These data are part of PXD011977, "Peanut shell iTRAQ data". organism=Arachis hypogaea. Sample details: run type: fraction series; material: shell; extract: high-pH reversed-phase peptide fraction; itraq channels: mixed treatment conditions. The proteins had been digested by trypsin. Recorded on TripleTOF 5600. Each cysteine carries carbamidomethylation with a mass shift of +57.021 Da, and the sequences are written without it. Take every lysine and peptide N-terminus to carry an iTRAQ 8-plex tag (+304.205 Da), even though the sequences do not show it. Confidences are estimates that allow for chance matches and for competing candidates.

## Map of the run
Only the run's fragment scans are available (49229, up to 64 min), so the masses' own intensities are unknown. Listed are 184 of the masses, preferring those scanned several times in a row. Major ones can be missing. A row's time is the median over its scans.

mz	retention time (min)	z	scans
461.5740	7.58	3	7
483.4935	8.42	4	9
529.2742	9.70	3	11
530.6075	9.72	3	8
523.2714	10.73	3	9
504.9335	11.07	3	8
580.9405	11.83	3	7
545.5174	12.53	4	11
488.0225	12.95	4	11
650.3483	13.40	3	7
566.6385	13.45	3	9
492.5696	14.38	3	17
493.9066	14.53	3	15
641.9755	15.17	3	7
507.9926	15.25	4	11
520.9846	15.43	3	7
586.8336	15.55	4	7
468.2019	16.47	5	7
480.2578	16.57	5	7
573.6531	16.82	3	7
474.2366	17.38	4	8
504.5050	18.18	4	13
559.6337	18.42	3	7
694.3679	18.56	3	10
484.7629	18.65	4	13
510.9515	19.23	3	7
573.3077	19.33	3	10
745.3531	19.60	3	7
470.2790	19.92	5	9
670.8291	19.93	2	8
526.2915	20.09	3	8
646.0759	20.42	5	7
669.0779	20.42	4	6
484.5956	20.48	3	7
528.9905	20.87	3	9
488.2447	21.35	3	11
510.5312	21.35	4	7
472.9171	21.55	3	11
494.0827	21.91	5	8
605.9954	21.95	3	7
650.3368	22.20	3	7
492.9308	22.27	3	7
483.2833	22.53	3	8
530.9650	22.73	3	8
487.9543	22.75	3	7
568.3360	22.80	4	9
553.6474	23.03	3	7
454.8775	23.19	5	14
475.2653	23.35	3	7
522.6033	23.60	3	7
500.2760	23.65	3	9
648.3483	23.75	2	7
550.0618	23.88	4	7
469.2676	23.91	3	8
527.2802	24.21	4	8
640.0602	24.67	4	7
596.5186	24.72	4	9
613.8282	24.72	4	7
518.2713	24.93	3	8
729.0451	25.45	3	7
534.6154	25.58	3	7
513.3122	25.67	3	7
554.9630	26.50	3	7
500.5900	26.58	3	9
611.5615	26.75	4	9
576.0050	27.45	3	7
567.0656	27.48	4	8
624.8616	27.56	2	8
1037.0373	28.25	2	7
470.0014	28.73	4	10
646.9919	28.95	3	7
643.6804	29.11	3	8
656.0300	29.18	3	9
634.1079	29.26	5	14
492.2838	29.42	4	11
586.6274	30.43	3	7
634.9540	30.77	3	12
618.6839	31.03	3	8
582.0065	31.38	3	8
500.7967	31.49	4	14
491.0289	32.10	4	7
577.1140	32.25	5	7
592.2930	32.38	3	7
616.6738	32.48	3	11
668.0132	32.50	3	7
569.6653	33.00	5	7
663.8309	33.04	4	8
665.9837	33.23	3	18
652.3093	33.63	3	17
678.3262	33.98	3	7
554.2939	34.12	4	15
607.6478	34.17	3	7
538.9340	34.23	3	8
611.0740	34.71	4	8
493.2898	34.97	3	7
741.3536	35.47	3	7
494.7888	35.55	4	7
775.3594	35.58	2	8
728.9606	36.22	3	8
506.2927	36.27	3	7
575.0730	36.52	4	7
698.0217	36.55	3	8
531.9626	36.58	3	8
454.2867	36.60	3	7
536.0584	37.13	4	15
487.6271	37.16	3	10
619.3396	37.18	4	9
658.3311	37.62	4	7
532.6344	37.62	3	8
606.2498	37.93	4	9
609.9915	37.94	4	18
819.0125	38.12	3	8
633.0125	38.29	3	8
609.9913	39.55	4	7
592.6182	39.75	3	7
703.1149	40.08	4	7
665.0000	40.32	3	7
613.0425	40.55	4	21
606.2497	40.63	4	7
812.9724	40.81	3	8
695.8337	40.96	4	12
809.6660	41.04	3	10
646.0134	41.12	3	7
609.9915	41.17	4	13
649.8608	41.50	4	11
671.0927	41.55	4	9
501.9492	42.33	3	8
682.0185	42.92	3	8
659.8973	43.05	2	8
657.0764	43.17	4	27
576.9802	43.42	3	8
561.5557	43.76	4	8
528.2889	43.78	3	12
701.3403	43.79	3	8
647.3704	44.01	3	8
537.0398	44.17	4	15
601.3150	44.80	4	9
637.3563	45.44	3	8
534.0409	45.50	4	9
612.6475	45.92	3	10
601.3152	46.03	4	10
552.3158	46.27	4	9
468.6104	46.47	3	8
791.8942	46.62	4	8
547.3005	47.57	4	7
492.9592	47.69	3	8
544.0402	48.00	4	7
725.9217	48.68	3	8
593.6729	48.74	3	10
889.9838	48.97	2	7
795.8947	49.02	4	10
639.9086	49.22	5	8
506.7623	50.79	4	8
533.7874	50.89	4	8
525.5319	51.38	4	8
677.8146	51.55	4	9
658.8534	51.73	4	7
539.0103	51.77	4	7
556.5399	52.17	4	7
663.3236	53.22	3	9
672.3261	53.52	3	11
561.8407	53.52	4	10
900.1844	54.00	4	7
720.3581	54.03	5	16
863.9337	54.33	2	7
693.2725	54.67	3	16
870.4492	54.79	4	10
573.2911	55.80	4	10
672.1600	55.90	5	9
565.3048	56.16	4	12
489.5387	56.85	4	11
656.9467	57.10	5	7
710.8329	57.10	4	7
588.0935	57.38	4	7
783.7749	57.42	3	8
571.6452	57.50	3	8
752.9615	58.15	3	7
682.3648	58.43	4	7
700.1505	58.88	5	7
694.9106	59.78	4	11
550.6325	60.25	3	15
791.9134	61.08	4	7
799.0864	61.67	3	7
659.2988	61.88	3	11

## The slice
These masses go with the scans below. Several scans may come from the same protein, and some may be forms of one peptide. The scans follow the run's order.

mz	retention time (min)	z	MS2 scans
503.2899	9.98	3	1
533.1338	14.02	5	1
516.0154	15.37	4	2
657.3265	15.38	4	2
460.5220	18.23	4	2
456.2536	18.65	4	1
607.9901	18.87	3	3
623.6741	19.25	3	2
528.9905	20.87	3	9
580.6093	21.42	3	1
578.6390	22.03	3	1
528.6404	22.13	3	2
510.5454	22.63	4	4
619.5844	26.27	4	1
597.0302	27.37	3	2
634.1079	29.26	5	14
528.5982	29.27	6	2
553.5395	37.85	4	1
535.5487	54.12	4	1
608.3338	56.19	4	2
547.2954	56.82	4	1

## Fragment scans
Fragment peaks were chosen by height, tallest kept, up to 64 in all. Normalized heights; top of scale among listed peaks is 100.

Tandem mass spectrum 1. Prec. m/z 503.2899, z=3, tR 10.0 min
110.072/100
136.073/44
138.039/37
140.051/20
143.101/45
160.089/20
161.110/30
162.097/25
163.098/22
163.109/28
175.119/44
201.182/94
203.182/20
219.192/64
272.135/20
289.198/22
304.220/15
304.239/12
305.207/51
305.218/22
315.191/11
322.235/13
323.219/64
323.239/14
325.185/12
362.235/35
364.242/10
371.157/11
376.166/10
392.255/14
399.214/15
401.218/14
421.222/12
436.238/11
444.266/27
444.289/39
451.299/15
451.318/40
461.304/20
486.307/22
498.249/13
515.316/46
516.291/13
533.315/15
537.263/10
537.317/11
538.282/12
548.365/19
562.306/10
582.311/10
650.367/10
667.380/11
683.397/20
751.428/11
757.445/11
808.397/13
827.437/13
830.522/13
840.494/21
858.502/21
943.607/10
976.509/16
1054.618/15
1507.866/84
Possible sequences:
1) RAPAGTLTFNR, 99%
Peaks accounted for:
y1	175.119
y2-NH3	272.135
cleaved tag	305.218
y3	436.238
b1	461.304
b7 2+	486.307
b2-NH3	515.316
y4	537.263
y5	650.367
b10 2+	667.380
b4-NH3	683.397
y6	751.428
b5	757.445
a6	830.522
b6-H2O	840.494
b6	858.502
y9	976.509
b8-H2O	1054.618
precursor	1507.866

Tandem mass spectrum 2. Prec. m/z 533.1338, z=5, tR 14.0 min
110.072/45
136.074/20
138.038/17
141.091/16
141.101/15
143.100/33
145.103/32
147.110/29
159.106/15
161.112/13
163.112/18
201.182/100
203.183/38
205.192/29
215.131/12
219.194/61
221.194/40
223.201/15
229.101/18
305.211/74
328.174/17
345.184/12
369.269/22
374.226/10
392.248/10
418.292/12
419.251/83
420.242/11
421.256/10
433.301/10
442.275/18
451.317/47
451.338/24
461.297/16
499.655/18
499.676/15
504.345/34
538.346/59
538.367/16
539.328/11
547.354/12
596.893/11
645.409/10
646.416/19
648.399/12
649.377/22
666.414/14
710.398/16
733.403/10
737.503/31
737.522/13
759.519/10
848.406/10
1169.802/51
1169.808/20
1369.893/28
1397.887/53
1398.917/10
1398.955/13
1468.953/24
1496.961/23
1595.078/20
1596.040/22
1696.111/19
Possible sequences:
1) KKPMVVVLSTQSK, 99%
Peaks accounted for:
cleaved tag	305.211
b1 2+	369.269
y5-NH3 2+	419.251
y1-H2O	433.301
y1	451.317
b5 3+	499.655
y2	538.346
y3-H2O	648.399
y3-NH3	649.377
y3	666.414
b1	737.522
b2	1169.808
a4	1369.893
b4	1397.887
b5	1496.961
b6	1596.040

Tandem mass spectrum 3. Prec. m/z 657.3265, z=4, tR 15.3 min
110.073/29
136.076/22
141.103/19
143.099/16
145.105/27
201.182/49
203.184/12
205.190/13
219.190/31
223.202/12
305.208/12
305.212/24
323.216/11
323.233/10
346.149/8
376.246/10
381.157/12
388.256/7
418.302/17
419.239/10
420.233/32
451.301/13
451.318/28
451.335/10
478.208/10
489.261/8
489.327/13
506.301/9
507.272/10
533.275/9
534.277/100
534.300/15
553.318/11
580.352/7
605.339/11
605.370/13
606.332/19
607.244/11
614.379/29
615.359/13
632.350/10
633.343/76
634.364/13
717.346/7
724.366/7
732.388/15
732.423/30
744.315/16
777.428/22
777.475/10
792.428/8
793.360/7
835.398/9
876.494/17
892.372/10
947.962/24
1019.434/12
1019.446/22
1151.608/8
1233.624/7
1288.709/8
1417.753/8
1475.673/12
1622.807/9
Possible sequences:
1) N[Deamidated]NVVPEHNEHFQVYYK, 70%
2) NN[Deamidated]VVPEHNEHFQVYYK, 30%
Peaks accounted for, assuming the first:
imm(H)	110.073
imm(Y)	136.076
cleaved tag	305.208
b1	420.233
y1	451.318
a2	506.301
b2	534.277
a3	605.370
int PEHNE	607.244
y2	614.379
b3-H2O	615.359
b3	633.343
b4	732.423
y3	777.428
y4	876.494
y12 2+	947.962
y6	1151.608
y7	1288.709
y8	1417.753
b10	1475.673
b11	1622.807

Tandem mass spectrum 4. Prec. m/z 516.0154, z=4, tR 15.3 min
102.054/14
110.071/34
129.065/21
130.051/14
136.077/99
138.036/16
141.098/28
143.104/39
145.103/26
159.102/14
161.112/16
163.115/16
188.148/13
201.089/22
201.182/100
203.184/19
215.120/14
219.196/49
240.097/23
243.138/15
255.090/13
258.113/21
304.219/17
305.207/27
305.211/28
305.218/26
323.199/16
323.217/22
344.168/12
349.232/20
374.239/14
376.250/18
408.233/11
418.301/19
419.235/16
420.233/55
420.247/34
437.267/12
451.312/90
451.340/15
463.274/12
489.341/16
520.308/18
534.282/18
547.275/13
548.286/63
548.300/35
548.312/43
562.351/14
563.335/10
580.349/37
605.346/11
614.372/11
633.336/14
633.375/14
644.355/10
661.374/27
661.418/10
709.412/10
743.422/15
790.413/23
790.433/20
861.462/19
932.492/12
Possible sequences:
1) N[Deamidated]QIEAAEQEYEK, 95%
Peaks accounted for:
imm(E)	102.054
imm(Y)	136.077
cleaved tag	305.211
b1	420.233
y1	451.312
a2	520.308
b2	548.300
y2-H2O	562.351
y2-NH3	563.335
y2	580.349
a3	633.375
b3-NH3	644.355
b3	661.374
y3	743.422
b4	790.433
b5	861.462
b6	932.492

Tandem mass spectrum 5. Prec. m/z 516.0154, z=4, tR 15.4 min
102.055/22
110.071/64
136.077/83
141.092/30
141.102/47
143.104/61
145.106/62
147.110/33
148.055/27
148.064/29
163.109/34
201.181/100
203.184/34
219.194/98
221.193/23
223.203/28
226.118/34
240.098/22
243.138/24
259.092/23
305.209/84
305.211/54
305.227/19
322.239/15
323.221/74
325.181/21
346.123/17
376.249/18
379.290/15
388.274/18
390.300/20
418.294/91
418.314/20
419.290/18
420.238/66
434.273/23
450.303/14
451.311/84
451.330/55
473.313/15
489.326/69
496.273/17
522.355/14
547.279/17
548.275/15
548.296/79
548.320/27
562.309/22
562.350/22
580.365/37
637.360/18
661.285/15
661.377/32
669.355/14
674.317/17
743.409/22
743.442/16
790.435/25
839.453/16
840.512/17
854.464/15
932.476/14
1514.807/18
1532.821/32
The same precursor as scan 4 and at about the same time. Shared peaks include scan 4's b1, b2, b3, b4, b6, y1 and y3.
Possible sequences:
1) N[Deamidated]QIEAAEQEYEK, 98%
Peaks accounted for:
imm(E)	102.055
imm(Y)	136.077
cleaved tag	305.211
b1	420.238
y1-NH3	434.273
y1	451.311
b2	548.296
y2-H2O	562.350
y2	580.365
b3	661.377
y3	743.409
b4	790.435
y4-H2O	854.464
b6	932.476

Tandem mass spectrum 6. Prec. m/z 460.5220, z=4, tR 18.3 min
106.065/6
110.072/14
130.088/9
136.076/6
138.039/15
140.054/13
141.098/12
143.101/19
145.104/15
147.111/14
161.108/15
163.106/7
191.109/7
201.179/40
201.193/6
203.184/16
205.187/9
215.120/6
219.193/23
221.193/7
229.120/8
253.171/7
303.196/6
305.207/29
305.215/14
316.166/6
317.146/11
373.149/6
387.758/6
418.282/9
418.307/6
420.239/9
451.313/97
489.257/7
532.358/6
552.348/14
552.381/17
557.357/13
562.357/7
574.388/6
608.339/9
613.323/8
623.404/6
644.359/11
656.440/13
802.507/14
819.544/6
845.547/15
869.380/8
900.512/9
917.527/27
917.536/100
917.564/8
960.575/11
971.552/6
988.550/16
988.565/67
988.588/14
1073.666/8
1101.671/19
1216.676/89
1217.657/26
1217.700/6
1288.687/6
Possible sequences:
1) LRVEDALNATK as its M+1 isotope, 90%
2) LRVEDALN[Deamidated]ATK, 5%
Peaks accounted for, assuming the first:
y3-H2O 2+	303.196
cleaved tag	305.215
b1	418.307
y1	451.313
y2	552.381
b2-NH3	557.357
b2	574.388
b8 2+	608.339
y3	623.404
b3-NH3	656.440
b4	802.507
b5-NH3	900.512
b5	917.536
a6	960.575
b6-NH3	971.552
b6	988.565
a7	1073.666
b7	1101.671

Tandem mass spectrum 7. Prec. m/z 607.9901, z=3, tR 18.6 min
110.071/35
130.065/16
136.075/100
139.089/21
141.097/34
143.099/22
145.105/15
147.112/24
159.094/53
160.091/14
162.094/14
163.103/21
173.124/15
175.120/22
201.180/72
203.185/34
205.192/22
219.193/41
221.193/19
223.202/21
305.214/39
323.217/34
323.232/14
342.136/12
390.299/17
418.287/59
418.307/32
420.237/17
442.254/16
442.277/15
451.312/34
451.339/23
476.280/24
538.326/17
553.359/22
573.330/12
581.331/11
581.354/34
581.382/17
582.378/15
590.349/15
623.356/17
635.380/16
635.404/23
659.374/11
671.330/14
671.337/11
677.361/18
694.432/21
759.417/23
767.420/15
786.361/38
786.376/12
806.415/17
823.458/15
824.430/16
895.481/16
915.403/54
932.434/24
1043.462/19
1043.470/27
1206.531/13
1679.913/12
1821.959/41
Possible sequences:
1) DFLFESDGKR, 60%
2) other, 40%
Peaks accounted for:
y1	175.120
cleaved tag	305.214
b1	420.237
b9 2+	824.430

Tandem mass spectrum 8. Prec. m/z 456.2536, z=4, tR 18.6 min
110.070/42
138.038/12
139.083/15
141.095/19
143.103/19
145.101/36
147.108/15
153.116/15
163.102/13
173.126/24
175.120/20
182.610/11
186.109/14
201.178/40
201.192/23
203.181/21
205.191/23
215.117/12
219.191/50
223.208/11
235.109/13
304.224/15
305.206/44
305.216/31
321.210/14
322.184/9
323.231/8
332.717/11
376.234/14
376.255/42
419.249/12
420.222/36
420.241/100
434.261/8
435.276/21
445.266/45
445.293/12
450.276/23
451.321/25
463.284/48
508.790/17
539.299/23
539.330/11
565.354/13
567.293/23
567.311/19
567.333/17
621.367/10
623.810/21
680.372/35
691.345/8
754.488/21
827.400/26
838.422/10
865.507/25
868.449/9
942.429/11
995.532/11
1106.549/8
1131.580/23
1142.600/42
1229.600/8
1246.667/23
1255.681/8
Possible sequences:
1) DFLFESDGKR, 85%
2) ASLNDFDRFK as its M+1 isotope, 10%
Peaks accounted for, assuming the first:
y1	175.120
y2 2+	304.224
cleaved tag	305.216
y3 2+	332.717
y8 3+	419.249
b1	420.241
a2	539.299
b2	567.311
b3	680.372
y6	995.532
y7	1142.600
y8	1255.681

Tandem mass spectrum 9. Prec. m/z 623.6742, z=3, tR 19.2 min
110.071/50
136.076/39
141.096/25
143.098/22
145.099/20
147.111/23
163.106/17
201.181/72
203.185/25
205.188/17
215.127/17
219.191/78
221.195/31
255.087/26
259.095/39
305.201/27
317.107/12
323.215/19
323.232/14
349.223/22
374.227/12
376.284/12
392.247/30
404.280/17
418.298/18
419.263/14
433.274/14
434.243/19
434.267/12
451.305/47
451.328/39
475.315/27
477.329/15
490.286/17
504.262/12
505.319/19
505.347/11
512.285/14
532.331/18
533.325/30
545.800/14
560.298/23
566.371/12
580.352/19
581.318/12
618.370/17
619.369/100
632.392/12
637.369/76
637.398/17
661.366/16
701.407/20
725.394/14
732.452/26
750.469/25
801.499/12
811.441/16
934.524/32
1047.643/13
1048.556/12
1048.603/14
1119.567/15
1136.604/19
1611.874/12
Possible sequences:
1) SLNLSDNALGEK, 99%
Peaks accounted for:
int SDN	317.107
b1	392.247
y1	451.328
a2	477.329
b2	505.319
y8-H2O 2+	560.298
y2	580.352
b3	619.369
y3	637.369
b4	732.452
y4	750.469
b5-H2O	801.499
b6	934.524
b7	1048.556
b8	1119.567

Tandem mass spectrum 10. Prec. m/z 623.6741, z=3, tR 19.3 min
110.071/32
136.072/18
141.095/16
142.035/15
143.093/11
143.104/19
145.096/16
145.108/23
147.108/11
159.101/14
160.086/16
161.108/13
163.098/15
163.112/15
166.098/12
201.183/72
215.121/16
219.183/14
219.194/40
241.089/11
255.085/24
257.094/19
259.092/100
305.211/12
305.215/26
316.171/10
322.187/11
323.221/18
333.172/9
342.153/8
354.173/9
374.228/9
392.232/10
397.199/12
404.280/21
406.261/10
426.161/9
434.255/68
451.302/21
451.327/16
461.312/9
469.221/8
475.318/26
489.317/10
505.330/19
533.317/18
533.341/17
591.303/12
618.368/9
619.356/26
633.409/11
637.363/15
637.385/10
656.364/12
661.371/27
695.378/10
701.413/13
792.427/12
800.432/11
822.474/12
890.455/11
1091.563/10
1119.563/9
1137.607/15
The same precursor as scan 9 and at about the same time. Recurring here: scan 9's b2, b3, b8 and y1.
Possible sequences:
1) SLNLSDNALGEK, 90%
Peaks accounted for:
cleaved tag	305.215
b1	392.232
y1	451.327
b2	505.330
b3	619.356
y3	637.385
b8	1119.563
y8	1137.607

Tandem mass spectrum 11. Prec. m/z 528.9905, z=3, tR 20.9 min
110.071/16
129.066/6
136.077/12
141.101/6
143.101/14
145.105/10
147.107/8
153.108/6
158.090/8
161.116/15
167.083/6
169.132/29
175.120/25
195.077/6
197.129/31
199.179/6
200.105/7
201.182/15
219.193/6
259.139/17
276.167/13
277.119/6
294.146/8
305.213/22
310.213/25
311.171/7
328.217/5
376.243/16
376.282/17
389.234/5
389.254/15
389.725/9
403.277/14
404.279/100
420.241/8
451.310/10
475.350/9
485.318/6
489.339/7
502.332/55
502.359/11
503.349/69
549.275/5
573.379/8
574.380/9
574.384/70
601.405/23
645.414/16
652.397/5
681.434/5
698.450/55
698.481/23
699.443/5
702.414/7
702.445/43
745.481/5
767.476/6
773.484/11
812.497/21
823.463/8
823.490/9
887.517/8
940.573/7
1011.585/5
Possible sequences:
1) VVAAGANPVLITR, 99%
Peaks accounted for:
int AG	129.066
y1-NH3	158.090
int PV-CO	169.132
y1	175.120
int PV	197.129
int AAG	200.105
y2-NH3	259.139
y2	276.167
cleaved tag	305.213
int PVL	310.213
int NPV	311.171
int LIT	328.217
a1	376.282
y3	389.254
b1	404.279
a2	475.350
y4-NH3	485.318
y4	502.332
b2	503.349
b3	574.384
y5	601.405
b4	645.414
y6-NH3	681.434
y6	698.450
y6 M+1	699.443
b5	702.445
a6	745.481
b6	773.484
y7	812.497
b7	887.517
y9	940.573
y10	1011.585

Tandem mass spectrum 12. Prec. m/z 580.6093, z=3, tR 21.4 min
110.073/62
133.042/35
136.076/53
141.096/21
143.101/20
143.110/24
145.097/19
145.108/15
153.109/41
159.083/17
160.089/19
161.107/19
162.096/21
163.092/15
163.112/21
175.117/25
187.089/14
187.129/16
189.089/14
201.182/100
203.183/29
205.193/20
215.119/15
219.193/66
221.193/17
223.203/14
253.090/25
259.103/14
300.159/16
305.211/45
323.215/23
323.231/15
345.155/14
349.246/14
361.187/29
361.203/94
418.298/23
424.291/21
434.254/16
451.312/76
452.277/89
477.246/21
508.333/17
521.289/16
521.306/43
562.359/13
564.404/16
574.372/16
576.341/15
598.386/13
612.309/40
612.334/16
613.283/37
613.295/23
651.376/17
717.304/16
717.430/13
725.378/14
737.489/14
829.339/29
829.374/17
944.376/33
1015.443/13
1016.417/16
Possible sequences:
1) FCIADSEHDWR, 99%
Peaks accounted for:
imm(H)	110.073
imm(C(cam))	133.042
y1	175.117
int IAD	300.159
cleaved tag	305.211
int CIA	345.155
y2	361.203
a1	424.291
b1	452.277
b2	612.309
y4	613.283
b3	725.378
y6	829.374
y7	944.376
y8	1015.443

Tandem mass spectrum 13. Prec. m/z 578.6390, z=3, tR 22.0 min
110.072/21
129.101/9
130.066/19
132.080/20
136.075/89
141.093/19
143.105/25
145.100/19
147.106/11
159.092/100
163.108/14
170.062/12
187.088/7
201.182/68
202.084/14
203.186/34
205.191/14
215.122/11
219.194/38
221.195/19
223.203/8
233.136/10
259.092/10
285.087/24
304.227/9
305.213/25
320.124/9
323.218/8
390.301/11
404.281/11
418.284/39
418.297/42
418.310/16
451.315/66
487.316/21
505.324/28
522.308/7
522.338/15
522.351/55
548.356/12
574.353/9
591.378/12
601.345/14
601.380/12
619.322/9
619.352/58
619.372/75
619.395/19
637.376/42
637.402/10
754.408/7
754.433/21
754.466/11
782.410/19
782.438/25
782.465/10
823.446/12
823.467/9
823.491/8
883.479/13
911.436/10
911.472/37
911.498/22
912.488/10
Possible sequences:
1) LSNYEWDAK, 99%
Peaks accounted for:
imm(Y)	136.075
imm(W)	159.092
int SN	202.084
cleaved tag	305.213
a1	390.301
b1	418.297
y1	451.315
b2-H2O	487.316
b2	505.324
y2	522.351
a3	591.378
b3-H2O	601.345
b3	619.372
y3	637.376
a4	754.433
b4	782.438
y4	823.467
a5	883.479
b5	911.472
b5 M+1	912.488

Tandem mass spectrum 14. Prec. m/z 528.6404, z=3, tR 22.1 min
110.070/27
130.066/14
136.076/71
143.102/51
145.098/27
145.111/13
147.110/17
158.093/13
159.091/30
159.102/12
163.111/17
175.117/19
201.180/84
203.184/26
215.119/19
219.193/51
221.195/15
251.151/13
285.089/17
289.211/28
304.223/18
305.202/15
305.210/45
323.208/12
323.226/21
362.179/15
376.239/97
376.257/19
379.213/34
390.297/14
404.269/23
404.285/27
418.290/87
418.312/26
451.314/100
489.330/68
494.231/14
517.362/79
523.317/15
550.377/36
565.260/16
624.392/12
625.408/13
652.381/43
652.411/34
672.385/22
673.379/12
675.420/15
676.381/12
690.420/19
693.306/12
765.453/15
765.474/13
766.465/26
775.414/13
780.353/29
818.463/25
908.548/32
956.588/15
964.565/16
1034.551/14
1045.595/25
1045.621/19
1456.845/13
Possible sequences:
1) IVWDSEVK, 99%
Peaks accounted for:
imm(W)	159.091
cleaved tag	305.210
a1	390.297
b1	418.290
y1	451.314
b2	517.362
y2	550.377
a3	675.420
y4	766.465
b4	818.463
b6	1034.551

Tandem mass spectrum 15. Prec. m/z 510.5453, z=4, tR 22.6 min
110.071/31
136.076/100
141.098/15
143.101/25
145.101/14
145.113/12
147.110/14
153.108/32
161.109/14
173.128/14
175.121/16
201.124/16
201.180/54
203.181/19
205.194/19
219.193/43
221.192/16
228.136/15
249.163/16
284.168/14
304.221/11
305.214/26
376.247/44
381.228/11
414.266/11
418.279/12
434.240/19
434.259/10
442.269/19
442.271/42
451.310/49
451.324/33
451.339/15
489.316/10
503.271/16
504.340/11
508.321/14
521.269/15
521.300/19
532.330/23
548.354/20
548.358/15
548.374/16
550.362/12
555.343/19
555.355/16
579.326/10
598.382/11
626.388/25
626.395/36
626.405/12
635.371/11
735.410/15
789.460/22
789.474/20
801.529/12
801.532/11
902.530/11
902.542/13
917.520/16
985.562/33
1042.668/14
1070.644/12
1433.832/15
Possible sequences:
1) HLAYLTATLNEGK, 99%
Peaks accounted for:
imm(H)	110.071
imm(Y)	136.076
cleaved tag	305.214
b1	442.271
y1	451.324
b2	555.355
b8-H2O 2+	579.326
b3	626.395
b4	789.460
b5	902.542
b6-H2O	985.562

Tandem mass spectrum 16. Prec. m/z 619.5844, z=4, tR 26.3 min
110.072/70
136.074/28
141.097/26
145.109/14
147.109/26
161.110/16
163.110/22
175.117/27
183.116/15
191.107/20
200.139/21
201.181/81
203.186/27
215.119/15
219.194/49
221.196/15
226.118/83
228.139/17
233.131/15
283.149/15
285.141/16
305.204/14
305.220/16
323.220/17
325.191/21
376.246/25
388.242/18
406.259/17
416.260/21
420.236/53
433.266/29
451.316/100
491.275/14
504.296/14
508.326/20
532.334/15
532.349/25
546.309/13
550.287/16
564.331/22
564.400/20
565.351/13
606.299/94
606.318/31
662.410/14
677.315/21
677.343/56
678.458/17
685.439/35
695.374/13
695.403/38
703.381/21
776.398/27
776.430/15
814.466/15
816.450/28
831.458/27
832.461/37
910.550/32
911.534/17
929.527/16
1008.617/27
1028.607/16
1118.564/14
Possible sequences:
1) DADAVNLDPQVAGGAVNLK, 99%
Peaks accounted for:
int PQV	325.191
y5-NH3 2+	416.260
b1	420.236
y1	451.316
b2	491.275
y2	564.400
b3	606.299
b4	677.343
y3	678.458
b5	776.398
b8	1118.564

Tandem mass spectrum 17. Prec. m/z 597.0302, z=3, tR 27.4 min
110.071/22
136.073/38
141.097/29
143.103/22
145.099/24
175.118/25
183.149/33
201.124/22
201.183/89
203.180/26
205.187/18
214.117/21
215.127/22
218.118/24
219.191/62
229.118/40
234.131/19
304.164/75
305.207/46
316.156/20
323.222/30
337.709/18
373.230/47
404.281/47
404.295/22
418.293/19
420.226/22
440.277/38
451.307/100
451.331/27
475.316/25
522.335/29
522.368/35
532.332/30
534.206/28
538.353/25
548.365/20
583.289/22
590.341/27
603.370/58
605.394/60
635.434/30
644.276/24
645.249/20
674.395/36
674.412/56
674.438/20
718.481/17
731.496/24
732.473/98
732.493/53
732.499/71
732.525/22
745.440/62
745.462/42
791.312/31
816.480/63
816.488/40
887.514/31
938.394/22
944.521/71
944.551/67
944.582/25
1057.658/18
Possible sequences:
1) VAGAAAAAGLPLAK, 99%
Peaks accounted for:
int AAA	214.117
cleaved tag	305.207
b1	404.281
y1	451.307
b2	475.316
y2	522.368
b3	532.332
b4	603.370
y3	635.434
b5	674.412
y4	732.493
b6	745.440
b7	816.488
b8	887.514
b9	944.551
b10	1057.658

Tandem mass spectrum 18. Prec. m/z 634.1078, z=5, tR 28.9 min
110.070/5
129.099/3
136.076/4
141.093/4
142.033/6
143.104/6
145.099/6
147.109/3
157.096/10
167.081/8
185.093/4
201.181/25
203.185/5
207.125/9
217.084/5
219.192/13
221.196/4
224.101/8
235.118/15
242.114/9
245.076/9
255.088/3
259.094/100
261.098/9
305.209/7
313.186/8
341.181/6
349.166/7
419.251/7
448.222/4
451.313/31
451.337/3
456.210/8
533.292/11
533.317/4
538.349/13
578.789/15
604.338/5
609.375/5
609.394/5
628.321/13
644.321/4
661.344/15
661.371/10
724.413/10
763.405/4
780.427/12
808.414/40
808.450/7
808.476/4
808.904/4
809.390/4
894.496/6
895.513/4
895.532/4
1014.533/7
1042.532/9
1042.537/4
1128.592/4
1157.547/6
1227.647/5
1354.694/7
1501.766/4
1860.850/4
Possible sequences:
1) NNAGFPHNVVFDEDEIPSGVDASK, 99%
Peaks accounted for:
imm(H)	110.070
int PSG-H2O	224.101
int PSG	242.114
cleaved tag	305.209
int NVV	313.186
int PSGV	341.181
b1	419.251
int PHNV	448.222
y1	451.313
int PSGVD	456.210
b2	533.292
y2	538.349
b8 2+	578.789
b3	604.338
y3	609.394
b9 2+	628.321
b4-NH3	644.321
b4	661.344
y4	724.413
a5	780.427
b5	808.414
b12 2+	808.904
a7	1014.533
b7	1042.537
b10	1354.694
b11	1501.766
b14	1860.850

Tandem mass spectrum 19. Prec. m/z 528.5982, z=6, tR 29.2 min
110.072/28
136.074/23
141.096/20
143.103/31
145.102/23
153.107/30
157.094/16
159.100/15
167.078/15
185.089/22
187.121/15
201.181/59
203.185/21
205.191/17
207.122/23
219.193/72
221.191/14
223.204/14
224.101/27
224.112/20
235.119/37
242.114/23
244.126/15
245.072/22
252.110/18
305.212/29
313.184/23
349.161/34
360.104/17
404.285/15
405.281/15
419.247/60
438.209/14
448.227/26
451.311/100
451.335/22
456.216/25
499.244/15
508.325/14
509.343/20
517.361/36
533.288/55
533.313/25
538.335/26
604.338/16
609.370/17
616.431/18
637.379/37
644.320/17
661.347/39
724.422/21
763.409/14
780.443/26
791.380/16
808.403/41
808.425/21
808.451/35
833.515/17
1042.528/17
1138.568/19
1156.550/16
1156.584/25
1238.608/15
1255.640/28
The same neutral mass as scan 18, at another charge and at about the same time. Recurring here: scan 18's b1, b2, b3, b4, b5, b7, y1 and y4.
Possible sequences:
1) NNAGFPHNVVFDEDEIPSGVDASK, 99%
Peaks accounted for:
imm(H)	110.072
int PSG-H2O	224.101
int PSG	242.114
int SGV	244.126
cleaved tag	305.212
int NVV	313.184
int PHN	349.161
int DED	360.104
b1	419.247
int PHNV	448.227
y1	451.311
b2	533.288
y2	538.335
b3	604.338
y3	609.370
b4-NH3	644.320
b4	661.347
y4	724.422
b5-NH3	791.380
b5	808.425
b7	1042.528
b8-H2O	1138.568
b8	1156.584
b9-NH3	1238.608
b9	1255.640

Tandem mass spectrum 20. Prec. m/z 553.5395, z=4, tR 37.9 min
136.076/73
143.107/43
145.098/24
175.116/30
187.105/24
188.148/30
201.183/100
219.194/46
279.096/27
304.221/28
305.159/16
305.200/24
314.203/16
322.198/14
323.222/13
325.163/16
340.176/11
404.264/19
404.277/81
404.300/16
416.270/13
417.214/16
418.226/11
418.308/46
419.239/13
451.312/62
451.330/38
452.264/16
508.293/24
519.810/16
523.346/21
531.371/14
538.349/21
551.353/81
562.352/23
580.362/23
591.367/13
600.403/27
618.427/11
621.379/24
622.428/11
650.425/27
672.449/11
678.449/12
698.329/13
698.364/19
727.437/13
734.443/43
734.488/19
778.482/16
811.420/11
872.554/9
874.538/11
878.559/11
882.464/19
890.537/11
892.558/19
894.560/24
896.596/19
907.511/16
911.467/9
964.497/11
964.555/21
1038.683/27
Possible sequences:
1) VFVQEGIYDEFEK, 98%
Peaks accounted for:
imm(Y)	136.076
b1	404.277
y1	451.312
a2	523.346
b2	551.353
y2-H2O	562.352
y2	580.362
a3	622.428
b3	650.425
y3	727.437
b4	778.482
b5	907.511
b6	964.555

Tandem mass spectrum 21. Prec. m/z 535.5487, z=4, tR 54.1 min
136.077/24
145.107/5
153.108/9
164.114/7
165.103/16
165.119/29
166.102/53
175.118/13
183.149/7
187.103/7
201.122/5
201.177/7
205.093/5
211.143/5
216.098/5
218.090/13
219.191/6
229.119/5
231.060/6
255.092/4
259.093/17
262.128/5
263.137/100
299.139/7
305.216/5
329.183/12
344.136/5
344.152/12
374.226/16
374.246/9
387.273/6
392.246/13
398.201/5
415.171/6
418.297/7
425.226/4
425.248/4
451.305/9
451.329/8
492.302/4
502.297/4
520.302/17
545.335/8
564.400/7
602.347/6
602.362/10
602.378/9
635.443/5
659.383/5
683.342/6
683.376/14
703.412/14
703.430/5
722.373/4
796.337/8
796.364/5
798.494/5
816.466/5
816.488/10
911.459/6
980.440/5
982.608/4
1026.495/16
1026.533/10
Possible sequences:
1) SQYLDDIAILTGGTVIR, 99%
Peaks accounted for:
imm(Y)	136.077
y1	175.118
int TGG	216.098
cleaved tag	305.216
int LTGG	329.183
y3	387.273
b1	392.246
a2	492.302
b2-H2O	502.297
b2	520.302
y5	545.335
y6	602.362
b3	683.376
y7	703.412
y8-H2O	798.494
y8	816.488
b5	911.459
y10-H2O	982.608
b6	1026.495

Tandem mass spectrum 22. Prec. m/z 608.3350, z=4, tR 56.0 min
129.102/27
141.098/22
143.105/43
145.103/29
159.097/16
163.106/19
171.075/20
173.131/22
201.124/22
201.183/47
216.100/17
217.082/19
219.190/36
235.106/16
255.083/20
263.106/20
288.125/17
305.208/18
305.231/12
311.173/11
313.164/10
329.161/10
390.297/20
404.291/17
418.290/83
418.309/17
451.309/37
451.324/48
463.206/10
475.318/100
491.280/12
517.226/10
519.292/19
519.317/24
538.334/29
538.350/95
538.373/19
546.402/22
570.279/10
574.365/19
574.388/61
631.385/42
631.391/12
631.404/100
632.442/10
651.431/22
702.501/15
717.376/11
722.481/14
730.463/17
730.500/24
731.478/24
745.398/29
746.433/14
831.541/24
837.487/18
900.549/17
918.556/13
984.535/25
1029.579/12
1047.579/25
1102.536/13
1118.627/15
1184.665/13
Possible sequences:
1) IGVGVTSEAQSIFDALSK, 99%
Peaks accounted for:
int VT-CO	173.131
int VT	201.124
int QS	216.100
int SE	217.082
int FD-CO	235.106
int FD	263.106
cleaved tag	305.208
a1	390.297
b1	418.290
y1	451.324
b2	475.318
y2	538.350
a3	546.402
b3	574.388
b4	631.404
y3	651.431
y4	722.481
b5	730.463
b6	831.541
y5	837.487
b7-H2O	900.549
b7	918.556
y6	984.535
b8-H2O	1029.579
b8	1047.579
b9	1118.627
y8	1184.665

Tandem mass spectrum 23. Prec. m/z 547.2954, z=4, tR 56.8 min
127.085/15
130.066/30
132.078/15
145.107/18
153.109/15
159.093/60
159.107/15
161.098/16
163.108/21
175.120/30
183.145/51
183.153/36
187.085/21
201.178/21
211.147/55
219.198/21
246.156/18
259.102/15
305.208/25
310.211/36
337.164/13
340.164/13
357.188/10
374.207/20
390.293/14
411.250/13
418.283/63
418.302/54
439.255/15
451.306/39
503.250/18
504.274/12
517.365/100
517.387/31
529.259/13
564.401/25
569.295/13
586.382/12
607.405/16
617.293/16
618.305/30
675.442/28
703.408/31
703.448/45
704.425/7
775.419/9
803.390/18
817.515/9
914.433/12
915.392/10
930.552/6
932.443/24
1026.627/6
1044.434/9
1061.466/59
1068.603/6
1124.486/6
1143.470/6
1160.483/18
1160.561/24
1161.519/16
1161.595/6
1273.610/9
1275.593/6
Possible sequences:
1) IVWIPIVEEWNEQAR, 99%
Peaks accounted for:
imm(W)	159.093
y1	175.120
int IP-CO	183.153
int IP	211.147
y2	246.156
cleaved tag	305.208
int PIV	310.211
y3-NH3	357.188
y3	374.207
a1	390.293
b1	418.302
int PIVE	439.255
y4	503.250
b2	517.365
y5	617.293
a3	675.442
b3	703.448
y6	803.390
y7-H2O	914.433
y7-NH3	915.392
y7	932.443
b6	1026.627
y8-NH3	1044.434
y8	1061.466
y9-NH3	1143.470
y9	1160.561
y10	1273.610

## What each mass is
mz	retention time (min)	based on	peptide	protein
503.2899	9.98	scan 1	RAPAGTLTFNR	Purple acid phosphatase (A0A445C231)
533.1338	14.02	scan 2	KKPMVVVLSTQSK	Protein SIEVE ELEMENT OCCLUSION B (A0A6B9V9X0)
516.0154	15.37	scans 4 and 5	N[Deamidated]QIEAAEQEYEK	RuBisCO large subunit-binding protein subunit beta (A0A445CHG7)
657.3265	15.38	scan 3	N[Deamidated]NVVPEHNEHFQVYYK (site uncertain)	Dolichyl-diphosphooligosaccharide--protein glycosyltransferase subunit 1 (A0A445CDB6)
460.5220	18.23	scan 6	LRVEDALNATK as its M+1 isotope	RuBisCO large subunit-binding protein subunit beta (A0A445CHG7)
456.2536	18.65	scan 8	DFLFESDGKR	Dolichyl-diphosphooligosaccharide--protein glycosyltransferase subunit 1 (A0A445CDB6)
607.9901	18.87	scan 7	DFLFESDGKR (uncertain)	Dolichyl-diphosphooligosaccharide--protein glycosyltransferase subunit 1 (A0A445CDB6), if the peptide is right
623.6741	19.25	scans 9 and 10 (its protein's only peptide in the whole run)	SLNLSDNALGEK	RAN GTPase-activating protein (A0A444XVP1) (rests on one peptide)
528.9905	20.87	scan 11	VVAAGANPVLITR	RuBisCO large subunit-binding protein subunit beta (A0A445CHG7)
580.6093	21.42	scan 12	FCIADSEHDWR	Purple acid phosphatase (A0A445C231)
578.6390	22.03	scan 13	LSNYEWDAK	Protein SIEVE ELEMENT OCCLUSION B (A0A6B9V9X0)
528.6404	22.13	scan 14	IVWDSEVK	ATP synthase subunit beta, plastid (A0A445AGZ1)
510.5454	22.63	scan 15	HLAYLTATLNEGK	Dolichyl-diphosphooligosaccharide--protein glycosyltransferase subunit 1 (A0A445CDB6)
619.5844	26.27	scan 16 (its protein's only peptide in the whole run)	DADAVNLDPQVAGGAVNLK	C2H2-type domain-containing protein (A0A444ZS37) (rests on one peptide)
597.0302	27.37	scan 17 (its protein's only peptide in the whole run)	VAGAAAAAGLPLAK	3,4-dihydroxy-2-butanone kinase (A0A444Z1I5) (rests on one peptide)
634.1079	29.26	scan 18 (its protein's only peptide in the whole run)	NNAGFPHNVVFDEDEIPSGVDASK	Plastocyanin (A0A444YDW8) (rests on one peptide)
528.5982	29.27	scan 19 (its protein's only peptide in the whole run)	NNAGFPHNVVFDEDEIPSGVDASK	Plastocyanin (A0A444YDW8) (rests on one peptide)
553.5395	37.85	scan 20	VFVQEGIYDEFEK	Aldehyde dehydrogenase 1 (A0A444Z013)
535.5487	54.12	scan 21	SQYLDDIAILTGGTVIR	RuBisCO large subunit-binding protein subunit beta (A0A445CHG7)
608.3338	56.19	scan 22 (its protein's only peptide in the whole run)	IGVGVTSEAQSIFDALSK	AD domain-containing protein (A0A444ZVA0) (rests on one peptide)
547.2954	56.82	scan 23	IVWIPIVEEWNEQAR	Protein SIEVE ELEMENT OCCLUSION B (A0A6B9V9X0)

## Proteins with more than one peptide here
- Scans 1 and 12: 2 peptides of Purple acid phosphatase (Ahy_A08g041228, A0A445C231). These scans cover residues 229-239 and 436-446 of its 630 residues.
- Scans 2, 13 and 23: 3 peptides of Protein SIEVE ELEMENT OCCLUSION B (DS421_19g660000, A0A6B9V9X0). These scans cover residues 121-129, 367-381 and 416-428 of its 671 residues.
- Scans 3, 8 and 15: 3 peptides of Dolichyl-diphosphooligosaccharide--protein glycosyltransferase subunit 1 (Ahy_A07g034914, A0A445CDB6). These scans cover residues 73-85, 353-362 and 425-440 of its 627 residues. Scan 7 may belong here too.
- Scans 4, 5, 6, 11 and 21: 4 peptides of RuBisCO large subunit-binding protein subunit beta (Ahy_A07g036958, A0A445CHG7). These scans cover residues 163-175, 342-358, 407-418 and 450-460 of its 602 residues.